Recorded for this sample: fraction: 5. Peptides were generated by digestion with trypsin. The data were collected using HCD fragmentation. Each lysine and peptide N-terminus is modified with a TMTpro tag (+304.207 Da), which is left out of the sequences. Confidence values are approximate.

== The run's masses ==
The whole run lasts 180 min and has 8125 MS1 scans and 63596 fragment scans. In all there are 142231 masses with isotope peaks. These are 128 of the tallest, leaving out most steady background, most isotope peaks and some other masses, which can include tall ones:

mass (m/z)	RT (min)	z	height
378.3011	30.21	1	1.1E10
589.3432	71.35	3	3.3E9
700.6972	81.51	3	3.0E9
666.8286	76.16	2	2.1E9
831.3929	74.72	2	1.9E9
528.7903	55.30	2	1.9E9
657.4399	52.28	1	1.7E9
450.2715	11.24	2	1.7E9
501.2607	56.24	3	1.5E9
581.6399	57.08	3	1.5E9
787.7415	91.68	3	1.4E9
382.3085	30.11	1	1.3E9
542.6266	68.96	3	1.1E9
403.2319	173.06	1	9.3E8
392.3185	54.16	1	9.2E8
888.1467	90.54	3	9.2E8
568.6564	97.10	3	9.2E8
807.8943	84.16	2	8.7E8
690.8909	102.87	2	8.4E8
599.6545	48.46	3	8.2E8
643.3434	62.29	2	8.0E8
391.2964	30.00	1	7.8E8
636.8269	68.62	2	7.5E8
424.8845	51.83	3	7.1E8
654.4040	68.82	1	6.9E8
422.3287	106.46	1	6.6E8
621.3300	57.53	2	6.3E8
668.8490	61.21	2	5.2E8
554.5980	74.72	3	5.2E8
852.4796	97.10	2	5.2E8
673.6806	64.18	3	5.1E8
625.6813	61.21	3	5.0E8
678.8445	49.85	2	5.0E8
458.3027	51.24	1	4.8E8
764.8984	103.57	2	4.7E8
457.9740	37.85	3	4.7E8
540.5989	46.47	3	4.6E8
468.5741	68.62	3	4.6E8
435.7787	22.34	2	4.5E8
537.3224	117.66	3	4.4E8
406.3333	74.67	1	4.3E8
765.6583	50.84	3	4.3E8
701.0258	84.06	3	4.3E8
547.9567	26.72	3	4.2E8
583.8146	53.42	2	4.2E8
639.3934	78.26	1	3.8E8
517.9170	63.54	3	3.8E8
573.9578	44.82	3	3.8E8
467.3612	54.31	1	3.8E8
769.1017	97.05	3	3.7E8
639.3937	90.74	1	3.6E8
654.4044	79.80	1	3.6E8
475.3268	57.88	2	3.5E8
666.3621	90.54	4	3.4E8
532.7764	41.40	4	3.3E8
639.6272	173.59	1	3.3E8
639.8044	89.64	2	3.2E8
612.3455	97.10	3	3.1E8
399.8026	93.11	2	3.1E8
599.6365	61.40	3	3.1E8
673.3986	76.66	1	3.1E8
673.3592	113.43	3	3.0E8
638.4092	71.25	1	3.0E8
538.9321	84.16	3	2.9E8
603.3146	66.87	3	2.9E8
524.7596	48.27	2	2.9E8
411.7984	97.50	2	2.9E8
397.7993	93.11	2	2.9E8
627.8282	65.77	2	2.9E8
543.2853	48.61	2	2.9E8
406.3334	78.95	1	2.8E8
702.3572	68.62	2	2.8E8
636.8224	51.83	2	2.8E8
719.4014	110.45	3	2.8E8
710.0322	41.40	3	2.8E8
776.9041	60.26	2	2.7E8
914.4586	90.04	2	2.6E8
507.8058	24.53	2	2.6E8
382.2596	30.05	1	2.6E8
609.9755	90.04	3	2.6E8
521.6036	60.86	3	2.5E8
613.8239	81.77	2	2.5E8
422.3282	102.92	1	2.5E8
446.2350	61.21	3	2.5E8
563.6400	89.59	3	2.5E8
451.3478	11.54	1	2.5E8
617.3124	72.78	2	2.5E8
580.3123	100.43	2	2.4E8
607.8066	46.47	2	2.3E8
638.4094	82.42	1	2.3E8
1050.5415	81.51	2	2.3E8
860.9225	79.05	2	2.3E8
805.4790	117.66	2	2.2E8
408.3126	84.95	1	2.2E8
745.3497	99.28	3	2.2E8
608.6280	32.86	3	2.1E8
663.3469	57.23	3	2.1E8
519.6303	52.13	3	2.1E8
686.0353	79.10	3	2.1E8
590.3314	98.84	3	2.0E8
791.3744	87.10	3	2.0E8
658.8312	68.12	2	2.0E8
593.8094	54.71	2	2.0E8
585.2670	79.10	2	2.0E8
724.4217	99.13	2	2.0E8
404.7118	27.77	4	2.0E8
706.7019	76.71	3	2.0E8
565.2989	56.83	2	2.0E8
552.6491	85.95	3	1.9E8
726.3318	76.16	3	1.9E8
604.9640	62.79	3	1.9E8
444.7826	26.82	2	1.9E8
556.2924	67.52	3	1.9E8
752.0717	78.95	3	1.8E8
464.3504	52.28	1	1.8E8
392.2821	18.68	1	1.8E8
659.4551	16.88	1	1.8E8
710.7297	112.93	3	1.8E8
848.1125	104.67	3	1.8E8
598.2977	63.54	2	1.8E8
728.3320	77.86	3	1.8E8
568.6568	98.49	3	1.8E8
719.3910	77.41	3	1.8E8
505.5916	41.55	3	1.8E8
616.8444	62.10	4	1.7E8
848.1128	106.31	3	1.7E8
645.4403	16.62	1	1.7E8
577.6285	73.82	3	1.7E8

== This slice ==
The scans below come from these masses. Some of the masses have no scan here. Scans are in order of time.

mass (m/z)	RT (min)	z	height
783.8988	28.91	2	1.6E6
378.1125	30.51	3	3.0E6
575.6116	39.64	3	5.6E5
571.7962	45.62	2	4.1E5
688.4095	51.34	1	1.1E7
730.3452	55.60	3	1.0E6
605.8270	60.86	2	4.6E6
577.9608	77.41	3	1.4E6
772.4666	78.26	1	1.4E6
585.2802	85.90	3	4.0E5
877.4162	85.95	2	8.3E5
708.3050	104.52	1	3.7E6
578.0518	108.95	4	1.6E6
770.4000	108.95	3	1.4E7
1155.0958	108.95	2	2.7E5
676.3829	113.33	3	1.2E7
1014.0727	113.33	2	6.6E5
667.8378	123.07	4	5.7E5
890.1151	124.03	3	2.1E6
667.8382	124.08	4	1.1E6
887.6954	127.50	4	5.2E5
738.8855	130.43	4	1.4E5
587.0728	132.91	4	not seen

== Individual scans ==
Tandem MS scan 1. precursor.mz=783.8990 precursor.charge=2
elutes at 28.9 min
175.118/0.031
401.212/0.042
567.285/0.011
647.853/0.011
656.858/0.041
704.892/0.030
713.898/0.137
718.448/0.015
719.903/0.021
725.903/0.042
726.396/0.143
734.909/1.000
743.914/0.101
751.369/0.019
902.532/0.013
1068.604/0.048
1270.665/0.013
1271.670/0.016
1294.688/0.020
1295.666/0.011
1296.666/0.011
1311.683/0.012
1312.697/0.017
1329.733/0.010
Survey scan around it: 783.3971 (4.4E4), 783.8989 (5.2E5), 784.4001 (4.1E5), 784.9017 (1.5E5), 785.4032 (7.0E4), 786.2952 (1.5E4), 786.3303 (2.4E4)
Putative peptide: SAVRPSPS(ph)PER
How sure: 80%
Assigned peaks: 175.118: y1+; 401.212: y3+; 567.285: y5-H3PO4+; 647.853: b10-H3PO4++; 718.448: b4+; 734.909: prec-H3PO4++; 751.369: y7-H3PO4+; 902.532: b6+; 1068.604: b8-H3PO4+; 1294.688: b10-H3PO4+

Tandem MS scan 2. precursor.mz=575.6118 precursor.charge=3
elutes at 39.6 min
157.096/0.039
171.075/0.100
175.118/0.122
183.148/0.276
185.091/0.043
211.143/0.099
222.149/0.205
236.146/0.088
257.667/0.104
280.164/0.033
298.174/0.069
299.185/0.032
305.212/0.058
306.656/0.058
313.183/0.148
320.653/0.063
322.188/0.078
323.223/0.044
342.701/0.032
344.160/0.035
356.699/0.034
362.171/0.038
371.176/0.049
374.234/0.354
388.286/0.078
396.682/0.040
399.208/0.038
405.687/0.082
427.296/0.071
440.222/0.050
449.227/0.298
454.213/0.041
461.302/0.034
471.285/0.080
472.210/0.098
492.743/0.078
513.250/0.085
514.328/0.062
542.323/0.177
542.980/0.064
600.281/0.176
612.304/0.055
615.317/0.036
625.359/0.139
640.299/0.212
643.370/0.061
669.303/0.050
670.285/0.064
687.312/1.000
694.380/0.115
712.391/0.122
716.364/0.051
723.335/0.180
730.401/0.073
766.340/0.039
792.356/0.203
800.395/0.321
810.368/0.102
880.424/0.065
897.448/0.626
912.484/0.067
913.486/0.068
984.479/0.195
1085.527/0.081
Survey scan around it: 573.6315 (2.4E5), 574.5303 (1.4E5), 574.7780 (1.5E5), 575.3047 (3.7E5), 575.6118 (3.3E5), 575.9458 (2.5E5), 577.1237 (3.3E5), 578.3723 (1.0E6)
Putative peptide: S(ph)PATSPISSNSHR
How sure: 99%
Assigned peaks: 157.096: int(SP-CO); 175.118: y1+; 183.148: int(PI-CO); 185.091: int(SP); 211.143: int(PI); 280.164: int(SPI-H2O); 298.174: int(SPI); 305.212: whole tag; 344.160: y6++; 399.208: y3+; 440.222: y8-H2O++; 449.227: y8++; 471.285: b2-H3PO4+; 472.210: b1+; 492.743: y9++; 513.250: y4+; 542.323: b3-H3PO4+; 600.281: y5+; 612.304: a3+; 640.299: b3+; 643.370: b4-H3PO4+; 669.303: y6-H2O+; 670.285: y6-NH3+; 687.312: y6+; 723.335: b4-H2O+; 730.401: b5-H3PO4+; 800.395: y7+; 810.368: b5-H2O+; 880.424: y8-NH3+; 897.448: y8+; 984.479: y9+; 1085.527: y10+

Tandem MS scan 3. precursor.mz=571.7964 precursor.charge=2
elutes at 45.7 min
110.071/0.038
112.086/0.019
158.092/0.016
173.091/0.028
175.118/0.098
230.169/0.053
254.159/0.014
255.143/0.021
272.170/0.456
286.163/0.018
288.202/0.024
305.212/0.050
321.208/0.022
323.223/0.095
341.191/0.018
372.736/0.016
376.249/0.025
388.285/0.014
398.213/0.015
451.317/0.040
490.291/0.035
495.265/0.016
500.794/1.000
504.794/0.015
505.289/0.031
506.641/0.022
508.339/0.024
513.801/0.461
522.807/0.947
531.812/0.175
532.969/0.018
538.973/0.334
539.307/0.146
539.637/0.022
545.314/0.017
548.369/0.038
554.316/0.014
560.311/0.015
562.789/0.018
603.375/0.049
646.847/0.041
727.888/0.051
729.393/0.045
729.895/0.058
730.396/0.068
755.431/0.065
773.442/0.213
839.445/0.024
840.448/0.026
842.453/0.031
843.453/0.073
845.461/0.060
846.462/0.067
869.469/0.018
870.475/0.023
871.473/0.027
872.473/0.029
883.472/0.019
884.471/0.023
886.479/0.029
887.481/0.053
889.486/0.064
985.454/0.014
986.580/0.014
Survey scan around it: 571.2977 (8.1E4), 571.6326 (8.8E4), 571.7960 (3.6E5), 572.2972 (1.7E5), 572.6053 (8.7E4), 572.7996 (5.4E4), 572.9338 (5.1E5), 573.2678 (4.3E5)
Putative peptide: ANLTS(ph)PR
How sure: 99%
Assigned peaks: 112.086: R-NH3 immonium; 158.092: y1-NH3+; 175.118: y1+; 254.159: y2-H2O+; 255.143: y2-NH3+; 272.170: y2+; 305.212: whole tag; 341.191: y3-H3PO4+; 376.249: b1+; 490.291: b2+; 522.807: prec-H3PO4++; 562.789: prec-H2O++; 603.375: b3+; 773.442: b5-H3PO4+

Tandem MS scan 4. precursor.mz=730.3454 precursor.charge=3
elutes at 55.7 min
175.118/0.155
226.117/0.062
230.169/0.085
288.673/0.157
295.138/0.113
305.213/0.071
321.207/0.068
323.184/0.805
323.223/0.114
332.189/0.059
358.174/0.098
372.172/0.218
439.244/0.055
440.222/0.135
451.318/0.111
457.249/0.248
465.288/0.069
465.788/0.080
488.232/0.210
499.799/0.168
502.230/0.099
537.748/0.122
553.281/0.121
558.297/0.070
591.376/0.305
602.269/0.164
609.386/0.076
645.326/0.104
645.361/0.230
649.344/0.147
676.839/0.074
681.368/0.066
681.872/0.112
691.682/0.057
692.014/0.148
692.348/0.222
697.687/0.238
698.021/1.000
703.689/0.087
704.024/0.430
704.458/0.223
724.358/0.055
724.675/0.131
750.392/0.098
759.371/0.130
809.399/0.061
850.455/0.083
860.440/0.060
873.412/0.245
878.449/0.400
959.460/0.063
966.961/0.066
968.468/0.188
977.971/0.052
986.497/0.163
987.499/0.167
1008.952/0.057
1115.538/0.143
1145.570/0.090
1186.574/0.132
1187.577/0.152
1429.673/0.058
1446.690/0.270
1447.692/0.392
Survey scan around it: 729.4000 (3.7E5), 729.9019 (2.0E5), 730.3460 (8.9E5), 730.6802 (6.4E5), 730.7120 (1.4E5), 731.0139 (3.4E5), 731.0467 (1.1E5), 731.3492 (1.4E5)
Putative peptide: RDS(ph)PYAEINNSTPANR
How sure: 99%
Assigned peaks: 175.118: y1+; 288.673: b2++; 305.213: whole tag; 323.184: b3-H3PO4++; 372.172: b3++; 440.222: y4-NH3+; 457.249: y4+; 502.230: b5++; 537.748: b6++; 553.281: b7-H3PO4++; 558.297: y5+; 602.269: b7++; 645.326: y6+; 645.361: b3-H3PO4+; 697.687: prec-H3PO4+++; 724.675: prec-NH3+++; 759.371: y7+; 873.412: y8+; 986.497: y9+; 987.499: y9+ 13C; 1115.538: y10+; 1186.574: y11+; 1187.577: y11+ 13C; 1429.673: y13-NH3+; 1446.690: y13+; 1447.692: y13+ 13C

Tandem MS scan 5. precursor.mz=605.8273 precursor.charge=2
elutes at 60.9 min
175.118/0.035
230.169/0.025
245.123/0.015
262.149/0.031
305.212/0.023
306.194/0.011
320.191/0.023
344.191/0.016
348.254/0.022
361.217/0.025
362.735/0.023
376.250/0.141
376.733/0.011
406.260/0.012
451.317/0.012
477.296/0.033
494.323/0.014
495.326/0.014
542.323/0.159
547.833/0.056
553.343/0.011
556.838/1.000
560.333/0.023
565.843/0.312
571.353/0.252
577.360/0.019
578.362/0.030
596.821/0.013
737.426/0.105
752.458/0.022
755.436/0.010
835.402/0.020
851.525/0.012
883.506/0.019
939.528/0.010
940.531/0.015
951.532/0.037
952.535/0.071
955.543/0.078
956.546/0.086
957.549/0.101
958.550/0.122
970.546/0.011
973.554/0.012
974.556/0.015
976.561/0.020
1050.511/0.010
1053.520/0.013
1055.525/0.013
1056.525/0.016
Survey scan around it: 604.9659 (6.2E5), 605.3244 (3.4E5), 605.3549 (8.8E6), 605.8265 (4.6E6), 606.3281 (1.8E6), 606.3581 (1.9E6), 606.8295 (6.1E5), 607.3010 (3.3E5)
Putative peptide: APS(ph)PIVSR
How sure: 99%
Assigned peaks: 175.118: y1+; 245.123: y2-NH3+; 262.149: y2+; 305.212: whole tag; 344.191: y3-NH3+; 348.254: a1+; 361.217: y3+; 376.250: b1+; 542.323: b3-H3PO4+; 553.343: y5-H2O+; 556.838: prec-H3PO4++; 571.353: y5+; 596.821: prec-H2O++; 737.426: y7-H3PO4+; 752.458: b5-H3PO4+; 835.402: y7+; 851.525: b6-H3PO4+

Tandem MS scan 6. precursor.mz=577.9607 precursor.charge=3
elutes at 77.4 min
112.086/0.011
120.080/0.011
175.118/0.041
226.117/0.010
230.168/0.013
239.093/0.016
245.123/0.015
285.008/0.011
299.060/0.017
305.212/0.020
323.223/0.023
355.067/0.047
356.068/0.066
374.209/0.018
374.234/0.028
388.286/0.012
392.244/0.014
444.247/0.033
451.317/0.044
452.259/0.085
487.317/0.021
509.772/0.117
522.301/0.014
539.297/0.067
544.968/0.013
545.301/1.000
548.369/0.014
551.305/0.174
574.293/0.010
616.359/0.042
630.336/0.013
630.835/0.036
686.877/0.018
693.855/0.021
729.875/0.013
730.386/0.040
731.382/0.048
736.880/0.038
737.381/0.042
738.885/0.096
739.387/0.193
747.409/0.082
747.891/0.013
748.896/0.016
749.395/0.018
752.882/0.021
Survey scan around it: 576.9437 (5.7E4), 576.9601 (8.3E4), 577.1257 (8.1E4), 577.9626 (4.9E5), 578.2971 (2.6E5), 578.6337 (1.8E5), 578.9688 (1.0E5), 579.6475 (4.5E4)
Putative peptide: S(ph)LEDRPQFISR
How sure: 98%
Assigned peaks: 112.086: R-NH3 immonium; 120.080: F immonium; 175.118: y1+; 226.117: int(PQ); 245.123: y2-NH3+; 305.212: whole tag; 374.209: y6++; 444.247: b5-H3PO4++; 452.259: y7++; 487.317: b2-H3PO4+; 509.772: y8++; 522.301: y4+; 545.301: prec-H3PO4+++; 574.293: y9++; 616.359: b3-H3PO4+; 630.336: b8-H3PO4++; 630.835: y10++; 686.877: b9-H3PO4++; 730.386: y6-NH3+; 731.382: b4-H3PO4+; 747.409: y6+

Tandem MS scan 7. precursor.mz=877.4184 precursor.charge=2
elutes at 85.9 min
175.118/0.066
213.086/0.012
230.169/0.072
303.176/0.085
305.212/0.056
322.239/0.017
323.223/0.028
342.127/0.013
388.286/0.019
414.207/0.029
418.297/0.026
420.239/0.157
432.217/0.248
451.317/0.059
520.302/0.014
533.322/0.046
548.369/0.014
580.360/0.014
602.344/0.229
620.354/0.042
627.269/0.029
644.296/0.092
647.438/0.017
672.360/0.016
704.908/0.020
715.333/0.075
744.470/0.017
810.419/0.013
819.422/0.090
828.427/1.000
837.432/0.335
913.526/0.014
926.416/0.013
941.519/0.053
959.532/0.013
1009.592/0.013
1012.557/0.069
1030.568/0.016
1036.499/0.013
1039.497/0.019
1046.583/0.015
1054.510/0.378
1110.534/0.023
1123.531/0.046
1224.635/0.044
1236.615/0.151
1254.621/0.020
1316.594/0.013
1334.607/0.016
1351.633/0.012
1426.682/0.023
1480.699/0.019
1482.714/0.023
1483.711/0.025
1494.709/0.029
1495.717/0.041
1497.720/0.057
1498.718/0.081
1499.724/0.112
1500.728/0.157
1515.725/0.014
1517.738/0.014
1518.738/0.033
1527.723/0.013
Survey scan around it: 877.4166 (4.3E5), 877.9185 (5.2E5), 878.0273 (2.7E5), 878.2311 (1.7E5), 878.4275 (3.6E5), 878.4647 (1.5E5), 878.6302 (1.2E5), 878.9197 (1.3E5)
Putative peptide: DLS(ph)PELAPDEGAR
How sure: 99%
Assigned peaks: 175.118: y1+; 213.086: int(PD); 303.176: y3+; 305.212: whole tag; 342.127: int(PDE); 414.207: y4-H2O+; 420.239: b1+; 432.217: y4+; 533.322: b2+; 602.344: b3-H3PO4+; 627.269: y6-NH3+; 644.296: y6+; 715.333: y7+; 926.416: b5+; 941.519: b6-H3PO4+; 1012.557: b7-H3PO4+; 1036.499: y10-H2O+; 1039.497: b6+; 1054.510: y10+; 1110.534: b7+; 1123.531: y11-H3PO4+; 1224.635: b9-H3PO4+; 1236.615: y12-H3PO4+

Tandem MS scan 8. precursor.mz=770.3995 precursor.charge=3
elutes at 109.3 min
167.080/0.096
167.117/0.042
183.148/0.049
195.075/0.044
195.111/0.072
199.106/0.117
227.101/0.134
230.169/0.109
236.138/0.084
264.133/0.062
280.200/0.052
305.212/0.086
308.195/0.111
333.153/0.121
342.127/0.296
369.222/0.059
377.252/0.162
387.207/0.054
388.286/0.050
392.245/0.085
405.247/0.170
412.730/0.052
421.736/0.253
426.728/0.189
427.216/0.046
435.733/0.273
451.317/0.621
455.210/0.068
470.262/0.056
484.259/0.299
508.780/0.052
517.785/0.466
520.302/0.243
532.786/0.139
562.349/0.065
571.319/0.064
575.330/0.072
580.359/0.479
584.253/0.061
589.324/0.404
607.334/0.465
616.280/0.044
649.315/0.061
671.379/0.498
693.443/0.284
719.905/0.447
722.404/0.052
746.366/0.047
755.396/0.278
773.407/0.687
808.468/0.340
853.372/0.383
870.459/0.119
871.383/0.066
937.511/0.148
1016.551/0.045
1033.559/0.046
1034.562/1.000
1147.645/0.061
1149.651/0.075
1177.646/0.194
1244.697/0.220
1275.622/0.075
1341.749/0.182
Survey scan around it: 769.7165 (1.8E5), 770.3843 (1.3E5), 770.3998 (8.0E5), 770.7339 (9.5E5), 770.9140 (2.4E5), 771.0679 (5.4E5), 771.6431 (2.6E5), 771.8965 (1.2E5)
Putative peptide: SQS(ph)PSPPPLPEDLEK
How sure: 95%
Assigned peaks: 167.117: int(PP-CO); 195.111: int(PP); 199.106: int(PE-CO); 227.101: int(PE); 305.212: whole tag; 308.195: int(PPL); 342.127: int(PED); 392.245: b1+; 405.247: int(PPPL); 451.317: y1+; 455.210: int(LPED); 508.780: y6-H2O++; 517.785: y6++; 520.302: b2+; 562.349: y2-H2O+; 580.359: y2+; 584.253: int(PEDLE); 589.324: b3-H3PO4+; 649.315: int(PPLPED); 671.379: y9++; 693.443: y3+; 719.905: y10++; 773.407: b5-H3PO4+; 808.468: y4+; 853.372: b5-H2O+; 870.459: b6-H3PO4+; 871.383: b5+; 937.511: y5+; 1016.551: y6-H2O+; 1034.562: y6+; 1147.645: y7+; 1177.646: b9-H3PO4+; 1244.697: y8+; 1275.622: b9+; 1341.749: y9+

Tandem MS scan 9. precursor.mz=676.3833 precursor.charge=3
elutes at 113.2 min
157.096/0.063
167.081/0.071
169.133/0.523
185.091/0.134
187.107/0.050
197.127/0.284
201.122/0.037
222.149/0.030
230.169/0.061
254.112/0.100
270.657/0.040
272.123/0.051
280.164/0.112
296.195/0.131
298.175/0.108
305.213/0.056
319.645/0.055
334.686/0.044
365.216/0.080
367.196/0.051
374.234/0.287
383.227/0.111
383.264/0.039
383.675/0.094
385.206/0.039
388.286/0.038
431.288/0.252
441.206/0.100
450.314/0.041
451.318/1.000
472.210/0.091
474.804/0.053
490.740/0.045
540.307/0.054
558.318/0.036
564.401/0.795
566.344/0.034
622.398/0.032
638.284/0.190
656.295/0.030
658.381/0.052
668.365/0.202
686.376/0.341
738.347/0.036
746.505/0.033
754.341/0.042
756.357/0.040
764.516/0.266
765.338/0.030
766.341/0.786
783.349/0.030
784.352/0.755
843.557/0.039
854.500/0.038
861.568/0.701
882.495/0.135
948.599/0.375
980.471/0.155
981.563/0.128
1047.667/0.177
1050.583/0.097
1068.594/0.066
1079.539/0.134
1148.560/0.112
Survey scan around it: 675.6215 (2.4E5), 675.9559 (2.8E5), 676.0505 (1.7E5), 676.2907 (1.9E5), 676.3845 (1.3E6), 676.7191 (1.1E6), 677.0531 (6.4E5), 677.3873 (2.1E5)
Putative peptide: S(ph)PSQPVVSPSLIK
How sure: 99%
Assigned peaks: 157.096: int(PS-CO); 167.081: int(PS-H2O); 169.133: int(PV-CO); 185.091: int(PS); 187.107: int(VS); 197.127: int(PV); 201.122: int(SL); 254.112: int(SPS-H2O); 272.123: int(SPS); 280.164: int(PSL-H2O); 296.195: int(PVV); 298.175: int(PSL); 305.213: whole tag; 383.227: int(PVVS); 385.206: int(SPSL); 431.288: y5++; 451.318: y1+; 472.210: b1+; 474.804: y6++; 558.318: b3-H3PO4+; 564.401: y2+; 622.398: y9++; 638.284: b3-H2O+; 656.295: b3+; 686.376: b4-H3PO4+; 746.505: y4-H2O+; 756.357: a4+; 764.516: y4+; 766.341: b4-H2O+; 784.352: b4+; 843.557: y5-H2O+; 861.568: y5+; 882.495: b6-H3PO4+; 948.599: y6+; 980.471: b6+; 981.563: b7-H3PO4+; 1047.667: y7+; 1068.594: b8-H3PO4+; 1079.539: b7+; 1148.560: b8-H2O+

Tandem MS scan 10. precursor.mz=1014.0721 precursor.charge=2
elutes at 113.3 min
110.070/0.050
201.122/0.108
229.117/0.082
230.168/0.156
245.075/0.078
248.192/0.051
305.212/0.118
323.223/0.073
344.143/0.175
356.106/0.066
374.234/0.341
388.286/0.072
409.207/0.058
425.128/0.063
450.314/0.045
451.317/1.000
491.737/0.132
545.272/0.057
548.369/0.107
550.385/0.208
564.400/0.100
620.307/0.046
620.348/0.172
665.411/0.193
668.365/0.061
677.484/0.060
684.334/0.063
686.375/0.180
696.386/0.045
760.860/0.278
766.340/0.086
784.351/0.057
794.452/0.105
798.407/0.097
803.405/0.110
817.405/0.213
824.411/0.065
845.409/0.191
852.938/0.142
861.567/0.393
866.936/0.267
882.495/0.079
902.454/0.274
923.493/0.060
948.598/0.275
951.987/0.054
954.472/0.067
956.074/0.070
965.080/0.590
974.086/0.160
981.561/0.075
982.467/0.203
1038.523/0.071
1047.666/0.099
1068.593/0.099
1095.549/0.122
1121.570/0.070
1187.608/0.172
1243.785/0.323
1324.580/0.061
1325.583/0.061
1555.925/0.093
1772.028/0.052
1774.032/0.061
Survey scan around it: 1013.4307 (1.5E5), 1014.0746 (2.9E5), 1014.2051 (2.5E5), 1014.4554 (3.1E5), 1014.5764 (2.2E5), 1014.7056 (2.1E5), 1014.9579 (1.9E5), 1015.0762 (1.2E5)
The same neutral mass as scan 9, in a different charge state and at about the same time. Shared peaks include scan 9's b4+, y1+, y2+, y5+, y6+ and y7+.
Putative peptide: S(ph)PSQPVVSPSLIK
How sure: 99%
Assigned peaks: 305.212: whole tag; 451.317: y1+; 564.400: y2+; 677.484: y3+; 686.375: b4-H3PO4+; 766.340: b4-H2O+; 784.351: b4+; 861.567: y5+; 882.495: b6-H3PO4+; 948.598: y6+; 965.080: prec-H3PO4++; 981.561: b7-H3PO4+; 1047.666: y7+; 1068.593: b8-H3PO4+; 1243.785: y9+; 1555.925: y12+

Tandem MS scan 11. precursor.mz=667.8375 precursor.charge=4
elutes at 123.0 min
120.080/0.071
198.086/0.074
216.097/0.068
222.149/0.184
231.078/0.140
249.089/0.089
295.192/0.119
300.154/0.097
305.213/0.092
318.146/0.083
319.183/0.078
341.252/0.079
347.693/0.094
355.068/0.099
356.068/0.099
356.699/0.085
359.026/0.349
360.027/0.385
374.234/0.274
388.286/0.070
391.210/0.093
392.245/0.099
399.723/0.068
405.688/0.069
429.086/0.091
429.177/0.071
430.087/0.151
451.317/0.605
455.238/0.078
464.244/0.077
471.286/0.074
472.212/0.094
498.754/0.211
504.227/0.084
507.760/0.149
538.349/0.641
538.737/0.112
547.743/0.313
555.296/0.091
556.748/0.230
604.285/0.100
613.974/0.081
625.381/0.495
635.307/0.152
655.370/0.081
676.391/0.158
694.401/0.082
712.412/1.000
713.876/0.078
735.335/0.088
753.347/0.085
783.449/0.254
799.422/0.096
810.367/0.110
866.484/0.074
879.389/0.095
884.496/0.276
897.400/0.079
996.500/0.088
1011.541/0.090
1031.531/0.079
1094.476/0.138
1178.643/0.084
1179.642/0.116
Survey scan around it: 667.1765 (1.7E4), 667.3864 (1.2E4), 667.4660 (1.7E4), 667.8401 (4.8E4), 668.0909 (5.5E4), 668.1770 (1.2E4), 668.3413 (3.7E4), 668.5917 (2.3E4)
Putative peptide: S(ph)PPSGSQSLLEGIM(ox)TASSSK
How sure: 98%
Assigned peaks: 198.086: int(SQ-H2O); 216.097: int(SQ); 231.078: int(M(ox)T-H2O); 249.089: int(M(ox)T); 300.154: int(LEG); 305.213: whole tag; 318.146: int(GIM(ox)); 451.317: y1+; 471.286: b2-H3PO4+; 472.212: b1+; 507.760: y7-NH3++; 538.349: y2+; 625.381: y3+; 655.370: b4-H3PO4+; 694.401: y4-H2O+; 712.412: y4+; 713.876: y11-NH3++; 735.335: b4-H2O+; 753.347: b4+; 783.449: y5+; 799.422: b6-H3PO4+; 810.367: b5+; 866.484: y6-H2O+; 879.389: b6-H2O+; 884.496: y6+; 897.400: b6+; 1031.531: y7+; 1094.476: b8-H2O+

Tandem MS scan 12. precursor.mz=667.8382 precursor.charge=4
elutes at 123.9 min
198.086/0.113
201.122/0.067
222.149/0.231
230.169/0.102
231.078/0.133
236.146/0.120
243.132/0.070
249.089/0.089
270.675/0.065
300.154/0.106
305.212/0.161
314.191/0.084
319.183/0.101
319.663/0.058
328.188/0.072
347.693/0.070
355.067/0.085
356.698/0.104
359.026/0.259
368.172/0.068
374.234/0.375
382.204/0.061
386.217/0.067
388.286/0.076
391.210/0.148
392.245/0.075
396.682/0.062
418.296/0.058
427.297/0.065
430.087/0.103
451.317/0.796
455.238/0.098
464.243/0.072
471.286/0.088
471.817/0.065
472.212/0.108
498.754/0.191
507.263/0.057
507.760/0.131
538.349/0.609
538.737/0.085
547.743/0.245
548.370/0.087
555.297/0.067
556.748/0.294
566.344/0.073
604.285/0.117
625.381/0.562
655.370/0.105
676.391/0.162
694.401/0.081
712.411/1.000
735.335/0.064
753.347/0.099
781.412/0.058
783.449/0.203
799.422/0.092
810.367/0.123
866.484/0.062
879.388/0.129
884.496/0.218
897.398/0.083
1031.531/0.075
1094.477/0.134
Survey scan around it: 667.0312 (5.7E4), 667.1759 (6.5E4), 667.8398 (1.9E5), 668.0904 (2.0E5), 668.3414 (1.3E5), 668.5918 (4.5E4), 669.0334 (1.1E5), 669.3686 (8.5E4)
Same precursor as scan 11. Shared peaks include that scan's b6+, y1+, y2+, y3+, y4+, y5+, y6+ and y7+.
Putative peptide: S(ph)PPSGSQSLLEGIM(ox)TASSSK
How sure: 99%
Assigned peaks: 201.122: int(SL); 231.078: int(M(ox)T-H2O); 243.132: int(LE); 249.089: int(M(ox)T); 300.154: int(LEG); 305.212: whole tag; 451.317: y1+; 471.286: b2-H3PO4+; 472.212: b1+; 507.263: y7-H2O++; 507.760: y7-NH3++; 538.349: y2+; 625.381: y3+; 655.370: b4-H3PO4+; 694.401: y4-H2O+; 712.411: y4+; 735.335: b4-H2O+; 753.347: b4+; 783.449: y5+; 799.422: b6-H3PO4+; 810.367: b5+; 866.484: y6-H2O+; 879.388: b6-H2O+; 884.496: y6+; 897.398: b6+; 1031.531: y7+; 1094.477: b8-H2O+

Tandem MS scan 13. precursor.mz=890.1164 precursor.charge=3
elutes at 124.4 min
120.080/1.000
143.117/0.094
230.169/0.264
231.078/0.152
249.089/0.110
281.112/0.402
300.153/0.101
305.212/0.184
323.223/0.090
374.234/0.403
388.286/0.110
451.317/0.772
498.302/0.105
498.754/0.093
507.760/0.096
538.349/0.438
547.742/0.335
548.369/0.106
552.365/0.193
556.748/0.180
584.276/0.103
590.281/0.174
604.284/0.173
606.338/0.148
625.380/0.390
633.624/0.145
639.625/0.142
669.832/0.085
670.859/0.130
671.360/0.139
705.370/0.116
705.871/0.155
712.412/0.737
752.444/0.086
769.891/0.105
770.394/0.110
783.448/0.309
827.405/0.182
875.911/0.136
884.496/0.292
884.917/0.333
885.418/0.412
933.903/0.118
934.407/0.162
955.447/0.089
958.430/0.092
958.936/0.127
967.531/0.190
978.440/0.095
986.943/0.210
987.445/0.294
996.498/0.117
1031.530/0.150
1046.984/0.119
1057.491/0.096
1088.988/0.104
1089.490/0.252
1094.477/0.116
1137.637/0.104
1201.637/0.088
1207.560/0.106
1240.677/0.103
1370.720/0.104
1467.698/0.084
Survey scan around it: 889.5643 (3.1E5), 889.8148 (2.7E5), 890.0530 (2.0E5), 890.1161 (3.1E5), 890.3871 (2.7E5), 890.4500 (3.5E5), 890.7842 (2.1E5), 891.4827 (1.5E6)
Same neutral mass as scan 12, at another charge. Shared peaks include that scan's y1+, y2+, y3+, y4+, y5+, y6+ and y7+.
Putative peptide: S(ph)PPSGSQSLLEGIM(ox)TASSSK
How sure: 75%
Other contenders: SPPSGS(ph)QSLLEGIM(ox)TASSSK (prob. 5%); SPPS(ph)GSQSLLEGIM(ox)TASSSK (prob. 5%)
The site of the modification is ambiguous.
Assigned peaks (first sequence): 300.153: int(LEG); 305.212: whole tag; 451.317: y1+; 507.760: y7-NH3++; 538.349: y2+; 625.380: y3+; 712.412: y4+; 783.448: y5+; 884.496: y6+; 967.531: y7-CH4SO+; 1031.530: y7+; 1094.477: b8-H2O+; 1137.637: y9-CH4SO+; 1201.637: y9+; 1207.560: b9-H2O+; 1240.677: b10-H3PO4+; 1467.698: b11+

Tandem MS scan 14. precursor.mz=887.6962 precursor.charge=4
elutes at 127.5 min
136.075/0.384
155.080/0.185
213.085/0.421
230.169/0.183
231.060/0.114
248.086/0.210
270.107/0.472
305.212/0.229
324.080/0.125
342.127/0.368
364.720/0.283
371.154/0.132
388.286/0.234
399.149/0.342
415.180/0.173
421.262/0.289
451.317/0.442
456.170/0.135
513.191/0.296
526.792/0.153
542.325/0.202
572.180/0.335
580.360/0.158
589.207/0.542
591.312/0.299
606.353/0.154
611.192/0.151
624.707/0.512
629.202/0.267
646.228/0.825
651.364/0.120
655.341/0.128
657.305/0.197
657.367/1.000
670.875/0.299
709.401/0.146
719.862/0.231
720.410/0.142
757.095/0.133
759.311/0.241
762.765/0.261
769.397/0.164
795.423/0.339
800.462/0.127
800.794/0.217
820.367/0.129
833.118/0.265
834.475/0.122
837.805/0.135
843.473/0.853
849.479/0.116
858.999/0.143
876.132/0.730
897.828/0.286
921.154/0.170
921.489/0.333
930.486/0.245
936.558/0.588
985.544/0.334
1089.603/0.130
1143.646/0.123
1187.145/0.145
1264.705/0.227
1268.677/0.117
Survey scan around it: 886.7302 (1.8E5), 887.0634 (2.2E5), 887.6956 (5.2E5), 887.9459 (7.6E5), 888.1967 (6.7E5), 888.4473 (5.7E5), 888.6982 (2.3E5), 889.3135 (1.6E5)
Putative peptide: RT(ph)PSLLEQEVKPSTELEYLGPDEND
How sure: 55%
Other contenders: RTPS(ph)LLEQEVKPSTELEYLGPDEND (prob. 45%)
The site of the modification is ambiguous.
Assigned peaks (first sequence): 136.075: Y immonium; 155.080: int(GP); 213.085: int(PD); 231.060: y2-NH3+; 248.086: y2+; 270.107: int(GPD); 305.212: whole tag; 342.127: int(PDE); 364.720: b4-H3PO4++; 399.149: int(GPDE); 415.180: int(PSTE); 421.262: b5-H3PO4++; 456.170: int(PDEN); 526.792: b6++; 542.325: b7-H3PO4++; 572.180: y5-NH3+; 589.207: y5+; 591.312: b7++; 606.353: b8-H3PO4++; 629.202: y6-NH3+; 646.228: y6+; 655.341: b8++; 657.305: int(PSTELE); 657.367: b11+++; 670.875: b9-H3PO4++; 719.862: b9++; 720.410: b10-H3PO4++; 759.311: y7+; 769.397: b10++; 795.423: b15+++; 833.118: b16+++; 876.132: b17+++; 921.489: b5-H2O+; 930.486: b18+++; 936.558: b11-H3PO4++; 985.544: b11++; 1143.646: b15-H3PO4++; 1264.705: b17-H3PO4++

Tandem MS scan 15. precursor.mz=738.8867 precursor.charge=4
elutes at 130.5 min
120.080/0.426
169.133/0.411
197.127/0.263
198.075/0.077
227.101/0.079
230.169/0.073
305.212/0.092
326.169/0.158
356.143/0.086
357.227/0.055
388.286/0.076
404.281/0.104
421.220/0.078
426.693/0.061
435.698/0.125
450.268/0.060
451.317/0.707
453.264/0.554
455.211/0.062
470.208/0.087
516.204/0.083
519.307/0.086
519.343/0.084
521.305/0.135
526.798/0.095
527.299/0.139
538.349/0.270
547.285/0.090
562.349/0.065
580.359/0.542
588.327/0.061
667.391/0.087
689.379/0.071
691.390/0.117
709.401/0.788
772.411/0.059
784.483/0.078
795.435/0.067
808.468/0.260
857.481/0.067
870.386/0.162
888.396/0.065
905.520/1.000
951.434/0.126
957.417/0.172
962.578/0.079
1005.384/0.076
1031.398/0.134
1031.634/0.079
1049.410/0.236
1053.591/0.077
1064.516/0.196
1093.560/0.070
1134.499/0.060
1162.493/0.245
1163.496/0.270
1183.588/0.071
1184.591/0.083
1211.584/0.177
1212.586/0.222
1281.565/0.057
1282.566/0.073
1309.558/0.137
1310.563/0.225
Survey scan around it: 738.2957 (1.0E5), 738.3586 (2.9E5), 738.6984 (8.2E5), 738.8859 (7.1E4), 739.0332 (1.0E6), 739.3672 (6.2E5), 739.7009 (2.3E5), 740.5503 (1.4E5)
Putative peptide: unassigned

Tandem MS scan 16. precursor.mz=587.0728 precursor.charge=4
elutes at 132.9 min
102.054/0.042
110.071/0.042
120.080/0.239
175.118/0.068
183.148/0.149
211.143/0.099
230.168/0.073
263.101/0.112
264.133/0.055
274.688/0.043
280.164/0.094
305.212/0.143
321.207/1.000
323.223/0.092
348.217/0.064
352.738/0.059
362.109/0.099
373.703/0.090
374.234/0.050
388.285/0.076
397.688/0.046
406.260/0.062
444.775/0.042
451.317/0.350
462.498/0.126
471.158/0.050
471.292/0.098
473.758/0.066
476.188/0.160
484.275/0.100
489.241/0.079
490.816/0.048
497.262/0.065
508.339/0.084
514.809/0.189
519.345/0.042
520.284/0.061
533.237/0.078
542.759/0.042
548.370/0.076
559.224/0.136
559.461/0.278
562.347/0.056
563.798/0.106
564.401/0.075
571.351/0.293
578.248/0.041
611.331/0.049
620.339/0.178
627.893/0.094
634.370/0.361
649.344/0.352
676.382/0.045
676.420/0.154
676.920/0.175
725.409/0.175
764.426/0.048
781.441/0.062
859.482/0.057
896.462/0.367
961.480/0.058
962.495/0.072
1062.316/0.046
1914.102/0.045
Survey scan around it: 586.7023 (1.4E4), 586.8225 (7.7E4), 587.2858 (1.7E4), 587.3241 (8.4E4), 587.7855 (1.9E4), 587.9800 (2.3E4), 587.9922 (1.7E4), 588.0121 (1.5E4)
Putative peptide: TLDFDPLLSPAS(ph)PKR
How sure: 95%
Assigned peaks: 120.080: F immonium; 175.118: y1+; 305.212: whole tag; 352.738: y3++; 406.260: b1+; 471.292: y6-H3PO4++; 514.809: y7-H3PO4++; 519.345: b2+; 520.284: y6++; 563.798: y7++; 571.351: y8-H3PO4++; 611.331: y8-H2O++; 620.339: y8++; 627.893: y9-H3PO4++; 634.370: b3+; 676.420: y10-H3PO4++; 676.920: y10-H3PO4++ 13C; 725.409: y10++; 781.441: b4+; 896.462: b5+

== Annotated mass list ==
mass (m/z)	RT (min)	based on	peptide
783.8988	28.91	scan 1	SAVRPSPS(ph)PER (uncertain)
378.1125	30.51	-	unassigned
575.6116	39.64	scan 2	S(ph)PATSPISSNSHR
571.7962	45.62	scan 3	ANLTS(ph)PR
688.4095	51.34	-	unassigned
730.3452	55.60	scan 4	RDS(ph)PYAEINNSTPANR
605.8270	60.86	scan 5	APS(ph)PIVSR
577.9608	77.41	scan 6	S(ph)LEDRPQFISR
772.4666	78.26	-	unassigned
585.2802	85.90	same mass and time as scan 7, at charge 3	DLS(ph)PELAPDEGAR
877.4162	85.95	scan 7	DLS(ph)PELAPDEGAR
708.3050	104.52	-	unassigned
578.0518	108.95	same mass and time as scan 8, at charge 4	SQS(ph)PSPPPLPEDLEK
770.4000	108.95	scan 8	SQS(ph)PSPPPLPEDLEK
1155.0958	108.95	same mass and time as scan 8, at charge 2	SQS(ph)PSPPPLPEDLEK
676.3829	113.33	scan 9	S(ph)PSQPVVSPSLIK
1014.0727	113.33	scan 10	S(ph)PSQPVVSPSLIK
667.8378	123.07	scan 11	S(ph)PPSGSQSLLEGIM(ox)TASSSK
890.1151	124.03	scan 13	S(ph)PPSGSQSLLEGIM(ox)TASSSK (site uncertain)
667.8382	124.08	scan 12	S(ph)PPSGSQSLLEGIM(ox)TASSSK
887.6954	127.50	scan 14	RT(ph)PSLLEQEVKPSTELEYLGPDEND (site uncertain)
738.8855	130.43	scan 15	unassigned
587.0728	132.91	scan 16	TLDFDPLLSPAS(ph)PKR